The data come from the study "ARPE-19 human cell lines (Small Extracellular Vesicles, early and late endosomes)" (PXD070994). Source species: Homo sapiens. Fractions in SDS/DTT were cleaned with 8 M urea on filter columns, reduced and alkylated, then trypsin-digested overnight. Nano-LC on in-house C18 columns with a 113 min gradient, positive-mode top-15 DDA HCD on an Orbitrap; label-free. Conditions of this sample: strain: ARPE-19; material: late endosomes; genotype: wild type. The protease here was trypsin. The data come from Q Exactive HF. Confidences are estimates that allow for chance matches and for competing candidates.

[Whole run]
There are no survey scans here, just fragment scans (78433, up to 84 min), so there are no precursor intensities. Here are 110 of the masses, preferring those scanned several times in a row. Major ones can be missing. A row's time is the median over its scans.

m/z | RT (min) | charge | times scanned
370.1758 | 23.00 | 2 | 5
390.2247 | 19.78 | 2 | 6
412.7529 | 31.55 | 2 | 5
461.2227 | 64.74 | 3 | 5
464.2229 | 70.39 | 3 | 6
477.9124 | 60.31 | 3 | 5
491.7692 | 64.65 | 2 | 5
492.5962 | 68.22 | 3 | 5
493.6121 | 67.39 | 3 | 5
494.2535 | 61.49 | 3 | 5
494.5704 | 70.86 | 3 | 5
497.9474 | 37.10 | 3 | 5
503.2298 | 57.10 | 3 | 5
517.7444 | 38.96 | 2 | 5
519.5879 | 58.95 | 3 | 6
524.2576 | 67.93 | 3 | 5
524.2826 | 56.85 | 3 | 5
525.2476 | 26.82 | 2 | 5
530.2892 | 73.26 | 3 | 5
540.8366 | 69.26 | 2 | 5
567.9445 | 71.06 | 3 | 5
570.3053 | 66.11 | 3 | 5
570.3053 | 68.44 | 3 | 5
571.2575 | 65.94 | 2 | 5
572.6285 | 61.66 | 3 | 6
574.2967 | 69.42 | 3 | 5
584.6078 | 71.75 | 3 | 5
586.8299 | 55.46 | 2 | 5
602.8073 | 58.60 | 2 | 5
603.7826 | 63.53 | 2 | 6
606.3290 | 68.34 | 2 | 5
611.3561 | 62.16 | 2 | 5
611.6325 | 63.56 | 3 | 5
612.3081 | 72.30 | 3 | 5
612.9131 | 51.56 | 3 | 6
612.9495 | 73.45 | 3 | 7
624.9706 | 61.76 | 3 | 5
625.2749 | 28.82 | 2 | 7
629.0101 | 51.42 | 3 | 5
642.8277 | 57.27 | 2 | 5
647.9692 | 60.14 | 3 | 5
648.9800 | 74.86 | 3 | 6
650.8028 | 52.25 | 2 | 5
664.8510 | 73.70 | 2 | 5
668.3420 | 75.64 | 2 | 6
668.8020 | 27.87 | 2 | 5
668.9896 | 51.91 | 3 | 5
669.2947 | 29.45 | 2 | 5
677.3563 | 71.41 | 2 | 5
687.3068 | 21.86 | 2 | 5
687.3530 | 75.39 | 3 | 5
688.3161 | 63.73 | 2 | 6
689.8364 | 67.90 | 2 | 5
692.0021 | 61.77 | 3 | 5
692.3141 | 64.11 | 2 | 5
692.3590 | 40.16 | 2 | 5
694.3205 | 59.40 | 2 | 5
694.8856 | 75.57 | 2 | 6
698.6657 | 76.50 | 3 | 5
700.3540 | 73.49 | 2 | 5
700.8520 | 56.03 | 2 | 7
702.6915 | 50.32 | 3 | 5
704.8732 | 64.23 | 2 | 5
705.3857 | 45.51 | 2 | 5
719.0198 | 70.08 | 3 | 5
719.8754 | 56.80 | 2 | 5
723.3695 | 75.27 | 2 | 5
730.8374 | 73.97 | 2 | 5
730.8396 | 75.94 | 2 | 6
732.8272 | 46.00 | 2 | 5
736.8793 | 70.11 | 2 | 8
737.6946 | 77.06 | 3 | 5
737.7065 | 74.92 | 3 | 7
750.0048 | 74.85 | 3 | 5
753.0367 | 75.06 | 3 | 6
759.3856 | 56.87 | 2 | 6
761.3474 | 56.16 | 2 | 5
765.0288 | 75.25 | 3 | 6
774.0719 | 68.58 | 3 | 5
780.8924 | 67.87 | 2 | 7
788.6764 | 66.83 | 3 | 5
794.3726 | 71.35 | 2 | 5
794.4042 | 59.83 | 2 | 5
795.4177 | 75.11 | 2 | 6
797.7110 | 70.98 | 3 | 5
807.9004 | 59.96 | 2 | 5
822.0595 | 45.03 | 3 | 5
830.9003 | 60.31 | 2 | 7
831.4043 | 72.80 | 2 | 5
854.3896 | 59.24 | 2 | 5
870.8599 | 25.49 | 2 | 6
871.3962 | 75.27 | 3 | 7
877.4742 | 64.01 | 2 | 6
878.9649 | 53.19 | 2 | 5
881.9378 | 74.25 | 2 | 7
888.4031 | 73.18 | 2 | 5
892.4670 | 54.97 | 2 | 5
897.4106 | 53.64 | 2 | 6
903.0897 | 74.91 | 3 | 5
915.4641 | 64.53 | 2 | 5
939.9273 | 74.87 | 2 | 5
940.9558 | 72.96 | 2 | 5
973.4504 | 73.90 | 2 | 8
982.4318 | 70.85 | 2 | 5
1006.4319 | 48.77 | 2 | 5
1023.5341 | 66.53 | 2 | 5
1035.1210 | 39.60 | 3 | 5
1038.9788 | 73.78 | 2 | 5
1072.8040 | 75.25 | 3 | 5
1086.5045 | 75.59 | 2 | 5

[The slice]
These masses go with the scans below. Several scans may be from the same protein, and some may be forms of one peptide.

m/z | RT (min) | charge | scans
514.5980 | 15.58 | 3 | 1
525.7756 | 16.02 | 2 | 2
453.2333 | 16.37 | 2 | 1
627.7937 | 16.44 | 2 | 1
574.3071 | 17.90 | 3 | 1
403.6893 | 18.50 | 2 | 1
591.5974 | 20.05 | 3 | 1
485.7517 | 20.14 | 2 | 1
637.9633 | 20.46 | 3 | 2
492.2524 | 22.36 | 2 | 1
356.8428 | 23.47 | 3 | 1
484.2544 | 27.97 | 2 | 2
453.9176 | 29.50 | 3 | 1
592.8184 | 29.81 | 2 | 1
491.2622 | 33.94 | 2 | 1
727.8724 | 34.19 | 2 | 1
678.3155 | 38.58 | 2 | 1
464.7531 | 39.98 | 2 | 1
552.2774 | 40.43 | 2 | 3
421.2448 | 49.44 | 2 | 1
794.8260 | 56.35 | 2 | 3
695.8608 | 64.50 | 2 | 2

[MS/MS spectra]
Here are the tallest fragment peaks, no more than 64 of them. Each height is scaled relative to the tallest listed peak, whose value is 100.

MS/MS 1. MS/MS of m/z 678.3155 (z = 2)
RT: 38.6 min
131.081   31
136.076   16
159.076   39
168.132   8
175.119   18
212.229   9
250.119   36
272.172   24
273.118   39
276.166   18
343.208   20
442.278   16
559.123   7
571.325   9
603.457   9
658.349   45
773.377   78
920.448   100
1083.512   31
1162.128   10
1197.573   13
Putative peptide: SANYFDSEVAPR
Probability: 99%
Not ruled out: none found
Source protein: Bifunctional heparan sulfate N-deacetylase/N-sulfotransferase 1 (NDST1, P52848)
Matched peaks: a2 (131.081) | imm Y (136.076) | b2 (159.076) | y1 (175.119) | y2 (272.172) | b3 (273.118) | y3 (343.208) | y4 (442.278) | y5 (571.325) | y6 (658.349) | y7 (773.377) | y8 (920.448) | y9 (1083.512)

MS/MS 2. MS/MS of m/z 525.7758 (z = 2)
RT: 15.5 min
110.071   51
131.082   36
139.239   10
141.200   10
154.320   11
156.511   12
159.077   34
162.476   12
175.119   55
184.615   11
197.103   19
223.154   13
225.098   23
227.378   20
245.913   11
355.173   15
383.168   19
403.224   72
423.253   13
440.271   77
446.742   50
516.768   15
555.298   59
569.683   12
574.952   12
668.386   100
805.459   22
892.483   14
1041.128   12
Putative peptide: SASHLDHKR
Probability: 99%
Not ruled out: none found
Source protein: Copper-transporting ATPase 1 (ATP7A, Q04656)
Matched peaks: imm H (110.071) | a2 (131.082) | b2 (159.077) | y1 (175.119) | internal SH-CO (197.103) | internal SH (225.098) | a4 (355.173) | b4 (383.168) | y6++ (403.224) | y3-NH3 (423.253) | y3 (440.271) | y7++ (446.742) | precursor-H2O++ (516.768) | y4 (555.298) | y5 (668.386) | y6 (805.459) | y7 (892.483)

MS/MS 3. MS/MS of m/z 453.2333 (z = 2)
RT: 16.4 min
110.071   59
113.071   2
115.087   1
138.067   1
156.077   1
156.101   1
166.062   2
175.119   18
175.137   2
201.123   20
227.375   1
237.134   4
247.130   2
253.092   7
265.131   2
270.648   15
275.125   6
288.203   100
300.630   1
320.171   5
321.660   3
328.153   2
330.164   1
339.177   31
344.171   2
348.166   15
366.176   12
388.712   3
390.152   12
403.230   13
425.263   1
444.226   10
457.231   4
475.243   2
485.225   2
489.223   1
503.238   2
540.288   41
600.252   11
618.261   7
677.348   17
Putative peptide: EVHHDIR
Probability: 99%
Not ruled out: none found
Source protein: Coxsackievirus and adenovirus receptor (CXADR, P78310)
Matched peaks: imm H (110.071) | y1 (175.119) | a2 (201.123) | internal VH (237.134) | internal HH-CO (247.130) | internal HD (253.092) | y4++ (270.648) | internal HH (275.125) | y2 (288.203) | b5-H2O++ (300.630) | y5++ (339.177) | b3-H2O (348.166) | b3 (366.176) | y6++ (388.712) | internal HHD (390.152) | y3 (403.230) | precursor-H2O++ (444.226) | a4 (475.243) | b4-H2O (485.225) | internal VHHD (489.223) | b4 (503.238) | y4 (540.288) | b5-H2O (600.252) | b5 (618.261) | y5 (677.348)

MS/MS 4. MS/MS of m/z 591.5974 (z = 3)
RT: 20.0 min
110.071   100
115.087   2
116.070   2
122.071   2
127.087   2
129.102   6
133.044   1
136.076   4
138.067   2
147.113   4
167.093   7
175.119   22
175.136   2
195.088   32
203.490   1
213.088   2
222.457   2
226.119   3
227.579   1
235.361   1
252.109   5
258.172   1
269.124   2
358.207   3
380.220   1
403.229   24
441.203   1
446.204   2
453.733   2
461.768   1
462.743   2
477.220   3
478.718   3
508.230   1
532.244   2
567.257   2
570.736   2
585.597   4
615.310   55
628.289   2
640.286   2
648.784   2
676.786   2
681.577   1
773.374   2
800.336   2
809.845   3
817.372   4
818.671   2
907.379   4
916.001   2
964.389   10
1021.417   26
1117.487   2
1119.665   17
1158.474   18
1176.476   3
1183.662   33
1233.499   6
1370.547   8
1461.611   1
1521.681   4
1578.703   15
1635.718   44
Putative peptide: HGGPQYC[Carbamidomethyl]RSDPDVER
Probability: 99%
Not ruled out: none found
Source protein: Prostaglandin E synthase (PTGES, O14684)
Matched peaks: imm H (110.071) | imm C(cam) (133.044) | imm Y (136.076) | a2 (167.093) | y1 (175.119) | b2 (195.088) | internal DP (213.088) | internal PQ (226.119) | b3 (252.109) | y3 (403.229) | internal GPQY (446.204) | b5 (477.220) | b8++ (478.718) | y9++ (567.257) | b10-H2O++ (570.736) | precursor-H2O+++ (585.597) | y5 (615.310) | b6 (640.286) | y10++ (648.784) | y7-NH3 (800.336) | y14-NH3++ (809.845) | y7 (817.372) | b10 (1158.474) | b12 (1370.547) | y12 (1521.681) | y13 (1578.703) | y14 (1635.718)

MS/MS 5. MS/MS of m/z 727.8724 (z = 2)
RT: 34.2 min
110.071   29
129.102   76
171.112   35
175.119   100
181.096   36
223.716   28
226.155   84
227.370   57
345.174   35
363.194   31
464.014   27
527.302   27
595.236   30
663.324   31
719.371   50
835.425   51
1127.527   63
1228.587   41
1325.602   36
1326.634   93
Putative peptide: KPTYESYELPAR as its M+1 isotope
Probability: 90%
Not ruled out: none found
Source protein: Copper-transporting ATPase 1 (ATP7A, Q04656)
Matched peaks: y1 (175.119) | b2 (226.155) | y11++ (663.324) | y7 (835.425) | y9 (1127.527) | y10 (1228.587)

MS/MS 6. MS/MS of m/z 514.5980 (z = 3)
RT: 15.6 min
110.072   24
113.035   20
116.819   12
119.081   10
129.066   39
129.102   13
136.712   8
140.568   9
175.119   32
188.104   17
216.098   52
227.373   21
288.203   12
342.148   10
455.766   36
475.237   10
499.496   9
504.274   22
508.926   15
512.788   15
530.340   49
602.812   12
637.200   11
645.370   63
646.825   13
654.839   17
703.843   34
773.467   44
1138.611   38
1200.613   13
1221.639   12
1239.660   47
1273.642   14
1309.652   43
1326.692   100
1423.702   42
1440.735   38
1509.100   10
Putative peptide: TNSTNNHKDKNLR
Probability: 99%
Not ruled out: none found
Source protein: Neuroplastin (NPTN, Q9Y639)
Matched peaks: imm H (110.072) | y1 (175.119) | a2 (188.104) | b2 (216.098) | y2 (288.203) | y7++ (455.766) | y8-NH3++ (504.274) | precursor-NH3+++ (508.926) | y8++ (512.788) | y4 (530.340) | y5 (645.370) | y11-H2O++ (654.839) | y6 (773.467) | y9 (1138.611) | y10-H2O (1221.639) | y10 (1239.660) | y11 (1326.692) | y12-NH3 (1423.702) | y12 (1440.735)

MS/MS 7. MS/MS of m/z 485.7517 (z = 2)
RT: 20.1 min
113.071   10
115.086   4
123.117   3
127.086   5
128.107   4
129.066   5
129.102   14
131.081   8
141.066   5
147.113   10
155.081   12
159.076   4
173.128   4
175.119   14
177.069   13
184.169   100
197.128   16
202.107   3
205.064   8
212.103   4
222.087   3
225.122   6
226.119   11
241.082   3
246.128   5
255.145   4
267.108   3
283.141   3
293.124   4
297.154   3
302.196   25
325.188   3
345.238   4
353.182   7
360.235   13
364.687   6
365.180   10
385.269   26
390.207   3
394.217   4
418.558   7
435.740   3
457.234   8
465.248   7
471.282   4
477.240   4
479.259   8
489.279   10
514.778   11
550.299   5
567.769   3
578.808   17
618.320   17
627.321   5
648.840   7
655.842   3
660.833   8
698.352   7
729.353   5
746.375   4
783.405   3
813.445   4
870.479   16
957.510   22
Putative peptide: [Gln->pyro-Glu]-QLQEEGKR
Probability: 99%
Not ruled out: none found
Source protein: Copper-transporting ATPase 1 (ATP7A, Q04656)
Matched peaks: y1 (175.119) | a2 (197.128) | b2 (225.122) | a3 (325.188) | b3 (353.182) | y3 (360.235) | y6-H2O++ (364.687) | y6-NH3++ (365.180) | precursor-NH3++ (477.240) | y4 (489.279) | y5 (618.320) | y6-NH3 (729.353) | y6 (746.375)

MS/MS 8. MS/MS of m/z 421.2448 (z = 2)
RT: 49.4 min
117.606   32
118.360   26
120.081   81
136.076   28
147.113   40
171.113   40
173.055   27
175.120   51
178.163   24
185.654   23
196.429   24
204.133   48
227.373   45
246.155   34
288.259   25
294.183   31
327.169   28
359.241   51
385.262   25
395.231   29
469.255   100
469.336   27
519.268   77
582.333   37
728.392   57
Putative peptide: LGLYTFK
Probability: 98%
Not ruled out: none found
Source protein: Bifunctional heparan sulfate N-deacetylase/N-sulfotransferase 1 (NDST1, P52848)
Matched peaks: imm F (120.081) | imm Y (136.076) | y1 (147.113) | b2 (171.113) | y2 (294.183) | y3 (395.231) | y6 (728.392)

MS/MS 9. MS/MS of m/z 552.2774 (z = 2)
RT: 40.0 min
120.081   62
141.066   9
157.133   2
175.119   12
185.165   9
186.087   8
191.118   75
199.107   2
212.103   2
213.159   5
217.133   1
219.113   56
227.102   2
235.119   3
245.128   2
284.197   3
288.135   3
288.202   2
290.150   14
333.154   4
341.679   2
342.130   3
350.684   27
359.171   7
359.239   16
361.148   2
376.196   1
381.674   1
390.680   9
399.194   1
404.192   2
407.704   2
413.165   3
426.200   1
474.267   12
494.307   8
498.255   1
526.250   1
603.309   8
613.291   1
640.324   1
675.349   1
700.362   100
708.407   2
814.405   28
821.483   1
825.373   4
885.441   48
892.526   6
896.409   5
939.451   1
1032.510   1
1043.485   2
Putative peptide: AFANPEDALR
Probability: 99%
Not ruled out: none found
Source protein: Prostaglandin E synthase (PTGES, O14684)
Matched peaks: imm F (120.081) | y1 (175.119) | internal AN (186.087) | a2 (191.118) | internal PE-CO (199.107) | internal NP (212.103) | b2 (219.113) | internal PE (227.102) | y2 (288.202) | b3 (290.150) | internal FAN (333.154) | y6-H2O++ (341.679) | internal PED (342.130) | y6++ (350.684) | y3 (359.239) | a4 (376.196) | y7-NH3++ (399.194) | b4 (404.192) | y7++ (407.704) | internal PEDA (413.165) | y4 (474.267) | internal PEDAL (526.250) | y5 (603.309) | y6 (700.362) | y7 (814.405) | y8 (885.441) | y9 (1032.510)

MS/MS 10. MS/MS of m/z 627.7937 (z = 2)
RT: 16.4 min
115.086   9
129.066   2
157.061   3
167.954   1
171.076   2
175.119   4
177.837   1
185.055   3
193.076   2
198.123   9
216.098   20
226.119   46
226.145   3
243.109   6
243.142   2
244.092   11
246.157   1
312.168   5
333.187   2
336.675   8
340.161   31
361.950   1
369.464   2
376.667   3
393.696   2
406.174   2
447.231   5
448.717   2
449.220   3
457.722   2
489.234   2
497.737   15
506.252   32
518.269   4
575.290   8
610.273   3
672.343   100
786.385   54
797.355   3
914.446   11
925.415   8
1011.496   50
Putative peptide: NEPQNPGANSAR
Probability: 99%
Not ruled out: none found
Source protein: Ras-related protein Rab-5A (RAB5A, P20339)
Matched peaks: internal GA (129.066) | y1 (175.119) | internal PQ-CO (198.123) | a2 (216.098) | internal PQ (226.119) | internal QN (243.109) | b2 (244.092) | y2 (246.157) | y3 (333.187) | y7++ (336.675) | internal PQN (340.161) | y8++ (393.696) | y4 (447.231) | y9-H2O++ (448.717) | y9++ (457.722) | y10-NH3++ (497.737) | y10++ (506.252) | y5 (518.269) | y6 (575.290) | y7 (672.343) | y8 (786.385) | y9 (914.446) | y10 (1011.496)

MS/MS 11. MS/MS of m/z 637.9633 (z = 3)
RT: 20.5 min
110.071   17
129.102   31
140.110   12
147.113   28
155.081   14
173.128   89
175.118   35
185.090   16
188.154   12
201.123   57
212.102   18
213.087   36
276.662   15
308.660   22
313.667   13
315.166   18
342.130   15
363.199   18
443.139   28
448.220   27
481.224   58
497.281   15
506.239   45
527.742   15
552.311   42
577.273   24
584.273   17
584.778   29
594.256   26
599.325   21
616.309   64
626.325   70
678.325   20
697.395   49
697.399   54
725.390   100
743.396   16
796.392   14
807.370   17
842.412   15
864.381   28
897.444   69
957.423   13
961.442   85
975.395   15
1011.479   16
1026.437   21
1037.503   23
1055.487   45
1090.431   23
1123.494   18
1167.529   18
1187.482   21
Putative peptide: KRPDEVPDDDEPAGPM[Oxidation]K
Probability: 99%
Not ruled out: none found
Source protein: Neuroplastin (NPTN, Q9Y639)
Matched peaks: y1-H2O (129.102) | y1 (147.113) | y6-CH4SO++ (276.662) | y6++ (308.660) | b5++ (313.667) | internal PDE (342.130) | b6++ (363.199) | internal PDDD (443.139) | y4 (448.220) | b4 (497.281) | y6-CH4SO (552.311) | b10++ (584.273) | y11++ (594.256) | y6 (616.309) | b5 (626.325) | a6 (697.399) | b6 (725.390) | y9 (975.395) | y10-CH4SO (1026.437) | y10 (1090.431) | b10 (1167.529) | y11 (1187.482)

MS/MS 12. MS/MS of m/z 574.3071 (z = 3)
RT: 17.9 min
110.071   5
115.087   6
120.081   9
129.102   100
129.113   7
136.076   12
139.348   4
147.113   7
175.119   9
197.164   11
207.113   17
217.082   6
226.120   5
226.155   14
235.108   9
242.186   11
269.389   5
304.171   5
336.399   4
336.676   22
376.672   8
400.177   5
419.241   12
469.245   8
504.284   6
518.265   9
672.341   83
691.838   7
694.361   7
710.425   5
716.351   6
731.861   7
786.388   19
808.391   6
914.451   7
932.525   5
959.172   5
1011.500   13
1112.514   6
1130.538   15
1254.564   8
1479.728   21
Against scan 10, the neutral mass is about 466.33 Da heavier. The peaks in common include scan 10's y1, y5, y7, y7++, y8, y9 and y10. Moved by the same mass: scan 10's b2 to 710.425 (b6 here).
Putative peptide: KLPKNEPQNPGANSAR
Probability: 99%
Not ruled out: none found
Source protein: Ras-related protein Rab-5A (RAB5A, P20339)
Matched peaks: imm R (129.113) | y1 (175.119) | internal PQ (226.120) | internal PK (226.155) | b2 (242.186) | y7++ (336.676) | y5 (518.265) | y7 (672.341) | y13++ (691.838) | b6 (710.425) | y14-NH3++ (731.861) | y8 (786.388) | y9 (914.451) | y10 (1011.500) | y12 (1254.564) | y14 (1479.728)

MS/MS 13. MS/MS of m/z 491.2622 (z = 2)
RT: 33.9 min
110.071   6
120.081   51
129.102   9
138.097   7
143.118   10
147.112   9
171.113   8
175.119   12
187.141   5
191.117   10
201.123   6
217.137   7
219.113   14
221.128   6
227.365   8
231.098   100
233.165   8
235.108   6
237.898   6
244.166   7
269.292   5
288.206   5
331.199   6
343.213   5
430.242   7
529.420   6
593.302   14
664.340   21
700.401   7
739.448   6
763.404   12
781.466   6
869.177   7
Putative peptide: FAVAYSPAR
Probability: 99%
Not ruled out: none found
Source protein: Phospholipase D2 (PLD2, O14939)
Matched peaks: imm F (120.081) | y1 (175.119) | a2 (191.117) | b2 (219.113) | y3 (343.213) | y4 (430.242) | y5 (593.302) | y6 (664.340) | y7 (763.404)

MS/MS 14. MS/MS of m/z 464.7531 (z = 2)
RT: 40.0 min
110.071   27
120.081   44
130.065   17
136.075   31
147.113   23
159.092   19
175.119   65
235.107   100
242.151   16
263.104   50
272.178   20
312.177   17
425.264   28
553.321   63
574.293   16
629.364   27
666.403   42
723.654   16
Putative peptide: DFLQLHR
Probability: 99%
Not ruled out: none found
Source protein: Phospholipase D2 (PLD2, O14939)
Matched peaks: imm H (110.071) | imm F (120.081) | y1 (175.119) | a2 (235.107) | internal LQ (242.151) | b2 (263.104) | y2 (312.177) | y3 (425.264) | y4 (553.321) | y5 (666.403)

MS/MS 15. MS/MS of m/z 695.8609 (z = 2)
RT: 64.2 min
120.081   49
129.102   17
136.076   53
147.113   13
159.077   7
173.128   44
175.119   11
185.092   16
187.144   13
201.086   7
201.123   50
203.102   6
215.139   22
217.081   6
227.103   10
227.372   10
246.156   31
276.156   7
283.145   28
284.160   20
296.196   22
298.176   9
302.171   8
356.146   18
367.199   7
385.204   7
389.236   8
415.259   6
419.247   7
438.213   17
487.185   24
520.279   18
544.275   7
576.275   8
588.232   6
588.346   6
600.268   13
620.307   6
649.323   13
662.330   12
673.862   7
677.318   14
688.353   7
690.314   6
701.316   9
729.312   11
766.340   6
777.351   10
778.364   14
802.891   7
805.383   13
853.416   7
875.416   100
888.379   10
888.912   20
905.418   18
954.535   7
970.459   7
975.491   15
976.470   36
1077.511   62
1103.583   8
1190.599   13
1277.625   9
Putative peptide: LSITTPEEMIEK
Probability: 99%
Not ruled out: none found
Source protein: Coxsackievirus and adenovirus receptor (CXADR, P78310)
Matched peaks: y1-H2O (129.102) | y1 (147.113) | a2 (173.128) | internal TT-H2O (185.092) | internal IT-CO (187.144) | b2 (201.123) | internal TT (203.102) | internal IT (215.139) | internal PE (227.103) | y2 (276.156) | internal SIT-H2O (284.160) | b3-H2O (296.196) | internal SIT (302.171) | internal PEE (356.146) | y3 (389.236) | b4 (415.259) | y7++ (438.213) | internal PEEM (487.185) | y4 (520.279) | internal PEEMI (600.268) | y5 (649.323) | internal PEEMIE (729.312) | y6 (778.364) | y7 (875.416) | y8 (976.470) | y9 (1077.511) | y10 (1190.599) | y11 (1277.625)

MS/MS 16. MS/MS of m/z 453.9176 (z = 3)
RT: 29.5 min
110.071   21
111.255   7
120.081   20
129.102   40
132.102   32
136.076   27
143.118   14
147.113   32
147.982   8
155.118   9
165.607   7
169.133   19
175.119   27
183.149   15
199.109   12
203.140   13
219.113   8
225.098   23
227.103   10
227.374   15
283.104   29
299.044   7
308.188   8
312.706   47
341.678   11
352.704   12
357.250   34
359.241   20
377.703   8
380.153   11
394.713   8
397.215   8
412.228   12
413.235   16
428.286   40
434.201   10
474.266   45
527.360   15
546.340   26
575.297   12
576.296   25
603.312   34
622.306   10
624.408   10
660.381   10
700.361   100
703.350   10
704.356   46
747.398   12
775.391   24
Relative to scan 9, this peptide measures about 256.19 Da heavier. Recurring here: that scan's y1, y3, y4, y5 and y6. Shifted by that mass: scan 9's b3 to 546.340 (b5 here), b4 to 660.381 (b6 here).
Putative peptide: KKAFANPEDALR
Probability: 99%
Not ruled out: none found
Source protein: Prostaglandin E synthase (PTGES, O14684)
Matched peaks: imm F (120.081) | b2++ (129.102) | y1 (175.119) | y6-H2O++ (341.678) | y3 (359.241) | y4 (474.266) | b5 (546.340) | y5 (603.312) | b6 (660.381) | y6 (700.361)

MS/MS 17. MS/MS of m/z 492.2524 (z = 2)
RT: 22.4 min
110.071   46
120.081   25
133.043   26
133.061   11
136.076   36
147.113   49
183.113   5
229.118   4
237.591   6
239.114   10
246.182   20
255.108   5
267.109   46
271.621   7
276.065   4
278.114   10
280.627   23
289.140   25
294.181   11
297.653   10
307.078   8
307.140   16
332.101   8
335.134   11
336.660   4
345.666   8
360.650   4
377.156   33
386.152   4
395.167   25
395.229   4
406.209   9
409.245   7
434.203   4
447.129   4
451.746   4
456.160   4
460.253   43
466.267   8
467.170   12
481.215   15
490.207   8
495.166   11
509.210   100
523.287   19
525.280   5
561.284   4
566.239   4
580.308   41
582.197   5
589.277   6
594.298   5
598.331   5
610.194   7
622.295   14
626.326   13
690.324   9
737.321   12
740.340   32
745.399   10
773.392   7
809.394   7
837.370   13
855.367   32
Putative peptide: RGEM[Oxidation]VTFK
Probability: 90%
Not ruled out: none found
Source protein: Integrin alpha-1 (ITGA1, P56199)
Matched peaks: imm F (120.081) | y1 (147.113) | y2 (294.181) | b6-H2O++ (336.660) | b6++ (345.666) | y3 (395.229) | precursor-CH4SO++ (460.253) | b4 (490.207) | b5-CH4SO (525.280) | a5 (561.284) | b5 (589.277) | b6-CH4SO (626.326) | b6 (690.324) | b7-CH4SO (773.392) | y7-H2O (809.394)

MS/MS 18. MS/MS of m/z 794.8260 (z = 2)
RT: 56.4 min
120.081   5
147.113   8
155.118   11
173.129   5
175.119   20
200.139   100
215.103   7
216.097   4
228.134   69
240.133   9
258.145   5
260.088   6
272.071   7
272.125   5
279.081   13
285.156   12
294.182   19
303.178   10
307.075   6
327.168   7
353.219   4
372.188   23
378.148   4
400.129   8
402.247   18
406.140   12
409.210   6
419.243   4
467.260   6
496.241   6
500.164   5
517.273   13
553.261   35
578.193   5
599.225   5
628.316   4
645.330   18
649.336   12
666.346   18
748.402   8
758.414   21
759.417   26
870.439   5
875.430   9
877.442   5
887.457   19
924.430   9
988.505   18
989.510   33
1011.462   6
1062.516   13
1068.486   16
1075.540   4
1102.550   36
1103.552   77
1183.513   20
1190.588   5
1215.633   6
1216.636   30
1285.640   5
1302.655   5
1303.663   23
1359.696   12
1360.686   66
Putative peptide: C[Pyro-carbamidomethyl]YVDGSEEIGSDFK
Probability: 75%
Not ruled out: none found
Source protein: Coxsackievirus and adenovirus receptor (CXADR, P78310), if the peptide is right
Matched peaks: imm F (120.081) | y1 (147.113) | a2 (279.081) | y2 (294.182) | b2 (307.075) | a3 (378.148) | b3 (406.140) | y3 (409.210) | y4 (496.241) | y5 (553.261) | b5 (578.193) | y6 (666.346) | y8 (924.430) | y9 (1011.462) | y10 (1068.486) | y11 (1183.513)

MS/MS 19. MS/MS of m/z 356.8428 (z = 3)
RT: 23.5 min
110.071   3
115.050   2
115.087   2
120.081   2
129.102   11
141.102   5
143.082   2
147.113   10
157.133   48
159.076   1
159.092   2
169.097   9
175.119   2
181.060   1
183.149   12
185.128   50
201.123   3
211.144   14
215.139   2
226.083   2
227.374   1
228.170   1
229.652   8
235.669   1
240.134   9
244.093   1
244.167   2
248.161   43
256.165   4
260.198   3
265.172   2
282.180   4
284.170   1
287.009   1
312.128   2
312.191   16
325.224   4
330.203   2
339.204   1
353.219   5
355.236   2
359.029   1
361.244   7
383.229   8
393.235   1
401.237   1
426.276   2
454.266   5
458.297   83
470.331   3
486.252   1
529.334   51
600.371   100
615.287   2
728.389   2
Putative peptide: GGEPLEMAHK
Probability: 90%
Not ruled out: none found
Source protein: Copper-transporting ATPase 1 (ATP7A, Q04656)
Matched peaks: imm H (110.071) | b2 (115.050) | y1-H2O (129.102) | y1 (147.113) | b3-H2O (226.083) | b3 (244.093) | y2 (284.170) | y4 (486.252) | y5 (615.287) | y6 (728.389)

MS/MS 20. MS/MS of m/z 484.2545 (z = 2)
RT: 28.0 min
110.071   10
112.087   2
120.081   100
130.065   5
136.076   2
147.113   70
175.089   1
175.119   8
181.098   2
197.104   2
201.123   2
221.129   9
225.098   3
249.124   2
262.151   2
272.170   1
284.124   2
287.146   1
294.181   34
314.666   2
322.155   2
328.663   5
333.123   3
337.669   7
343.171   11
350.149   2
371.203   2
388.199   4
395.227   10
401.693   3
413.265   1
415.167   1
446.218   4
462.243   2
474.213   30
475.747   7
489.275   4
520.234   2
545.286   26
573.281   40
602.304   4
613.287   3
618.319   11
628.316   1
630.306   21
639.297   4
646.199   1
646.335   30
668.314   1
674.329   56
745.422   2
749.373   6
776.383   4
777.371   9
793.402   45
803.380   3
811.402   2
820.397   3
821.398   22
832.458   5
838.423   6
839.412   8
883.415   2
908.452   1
Compared with scan 17, the neutral mass is about 16.00 Da lighter. Recurring here: scan 17's y1, y2 and y3. Moved by the same mass, divided by the ion's charge: scan 17's b4 to 474.213, b5 to 573.281, b6 to 674.329, b6++ to 337.669.
Putative peptide: RGEMVTFK
Probability: 99%
Not ruled out: none found
Source protein: Integrin alpha-1 (ITGA1, P56199)
Matched peaks: imm R-NH3 (112.087) | imm F (120.081) | y1 (147.113) | b2-NH3 (197.104) | internal VT (201.123) | internal TF-CO (221.129) | internal TF (249.124) | b5++ (287.146) | y2 (294.181) | b6-H2O++ (328.663) | b6++ (337.669) | b3 (343.171) | y3 (395.227) | a4 (446.218) | b4 (474.213) | precursor-NH3++ (475.747) | a5 (545.286) | b5 (573.281) | a6 (646.335) | b6 (674.329) | a7 (793.402) | b7-H2O (803.380) | y7 (811.402) | b7 (821.398)

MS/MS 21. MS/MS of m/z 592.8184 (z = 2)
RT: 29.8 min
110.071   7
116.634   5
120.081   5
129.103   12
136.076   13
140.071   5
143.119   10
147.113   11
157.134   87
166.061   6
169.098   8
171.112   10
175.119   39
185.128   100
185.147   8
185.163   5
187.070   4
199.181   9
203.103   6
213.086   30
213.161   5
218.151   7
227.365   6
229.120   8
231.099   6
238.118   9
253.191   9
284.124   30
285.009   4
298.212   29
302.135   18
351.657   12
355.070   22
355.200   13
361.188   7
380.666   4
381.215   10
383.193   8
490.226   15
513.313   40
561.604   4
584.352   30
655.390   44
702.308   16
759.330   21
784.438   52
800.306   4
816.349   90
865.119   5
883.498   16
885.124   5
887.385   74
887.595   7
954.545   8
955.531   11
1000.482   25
Putative peptide: ETAVEAAPALGR
Probability: 99%
Not ruled out: none found
Source protein: Semaphorin-3B (SEMA3B, Q13214)
Matched peaks: y1 (175.119) | a2 (203.103) | b2-H2O (213.086) | b2 (231.099) | b3-H2O (284.124) | b3 (302.135) | b4-H2O (383.193) | y5 (513.313) | y6 (584.352) | y7 (655.390) | y8 (784.438) | y9 (883.498) | y10 (954.545)
Likely also present: ALLAGGPDEADR (2+, m/z 592.80): b2 (185.128) | b3 (298.212) | y4 (490.226) | y6 (702.308) | y7 (759.330) | y8 (816.349) | y9 (887.385)

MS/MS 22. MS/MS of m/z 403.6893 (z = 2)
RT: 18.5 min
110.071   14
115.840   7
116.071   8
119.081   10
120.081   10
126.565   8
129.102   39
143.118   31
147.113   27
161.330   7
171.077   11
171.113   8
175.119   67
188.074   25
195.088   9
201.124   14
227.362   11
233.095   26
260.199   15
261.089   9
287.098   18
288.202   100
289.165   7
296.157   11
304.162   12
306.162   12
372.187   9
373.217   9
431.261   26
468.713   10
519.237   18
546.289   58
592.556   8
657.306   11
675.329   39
Putative peptide: MEDGNIK
Probability: 99%
Not ruled out: none found
Source protein: Integrin alpha-1 (ITGA1, P56199)
Matched peaks: y1-H2O (129.102) | y1 (147.113) | a2 (233.095) | y2 (260.199) | b2 (261.089) | internal DGN (287.098) | y4 (431.261) | y5 (546.289) | y6 (675.329)

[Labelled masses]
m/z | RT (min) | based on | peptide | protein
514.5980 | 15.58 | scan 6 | TNSTNNHKDKNLR | NPTN
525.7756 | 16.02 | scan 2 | SASHLDHKR | ATP7A
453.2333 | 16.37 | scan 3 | EVHHDIR | CXADR
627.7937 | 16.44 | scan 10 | NEPQNPGANSAR | RAB5A
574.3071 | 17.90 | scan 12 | KLPKNEPQNPGANSAR | RAB5A
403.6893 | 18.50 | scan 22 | MEDGNIK | ITGA1
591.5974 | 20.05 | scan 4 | HGGPQYC[Carbamidomethyl]RSDPDVER | PTGES
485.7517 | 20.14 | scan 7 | [Gln->pyro-Glu]-QLQEEGKR | ATP7A
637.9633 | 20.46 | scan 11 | KRPDEVPDDDEPAGPM[Oxidation]K | NPTN
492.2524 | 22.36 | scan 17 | RGEM[Oxidation]VTFK | ITGA1
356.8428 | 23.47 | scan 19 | GGEPLEMAHK | ATP7A
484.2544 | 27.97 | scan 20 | RGEMVTFK | ITGA1
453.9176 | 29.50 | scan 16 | KKAFANPEDALR | PTGES
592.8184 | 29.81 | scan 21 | ETAVEAAPALGR | SEMA3B
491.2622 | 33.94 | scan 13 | FAVAYSPAR | PLD2
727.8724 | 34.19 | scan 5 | KPTYESYELPAR as its M+1 isotope | ATP7A
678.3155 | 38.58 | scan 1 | SANYFDSEVAPR | NDST1
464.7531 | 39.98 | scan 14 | DFLQLHR | PLD2
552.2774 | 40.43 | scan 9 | AFANPEDALR | PTGES
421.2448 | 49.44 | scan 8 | LGLYTFK | NDST1
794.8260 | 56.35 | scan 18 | C[Pyro-carbamidomethyl]YVDGSEEIGSDFK (uncertain) | CXADR, if the peptide is right
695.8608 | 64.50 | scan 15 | LSITTPEEMIEK | CXADR

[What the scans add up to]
- Scans 1 and 8: 2 peptides of Bifunctional heparan sulfate N-deacetylase/N-sulfotransferase 1 (NDST1, P52848). These scans cover residues 538-544 and 677-688 of its 882 residues.
- Scans 2, 5, 7 and 19: 4 peptides of Copper-transporting ATPase 1 (ATP7A, Q04656). These scans cover residues 637-645, 1028-1037, 1288-1295 and 1412-1423 of its 1500 residues.
- Scans 3 and 15: 2 peptides of Coxsackievirus and adenovirus receptor (CXADR, P78310). These scans cover residues 20-31 and 272-278 of its 365 residues. Scan 18 may belong here too.
- Scans 4, 9 and 16: 3 peptides of Prostaglandin E synthase (PTGES, O14684). These scans cover residues 41-67 of its 152 residues.
- Scans 6 and 11: 2 peptides of Neuroplastin (NPTN, Q9Y639). These scans cover residues 364-393 of its 398 residues.
- Scans 10 and 12: 2 peptides of Ras-related protein Rab-5A (RAB5A, P20339). These scans cover residues 180-195 of its 215 residues.
- Scans 13 and 14: 2 peptides of Phospholipase D2 (PLD2, O14939). These scans cover residues 129-137 and 316-322 of its 933 residues.
- Scans 17, 20 and 22: 2 peptides of Integrin alpha-1 (ITGA1, P56199). These scans cover residues 470-476 and 895-902 of its 1179 residues.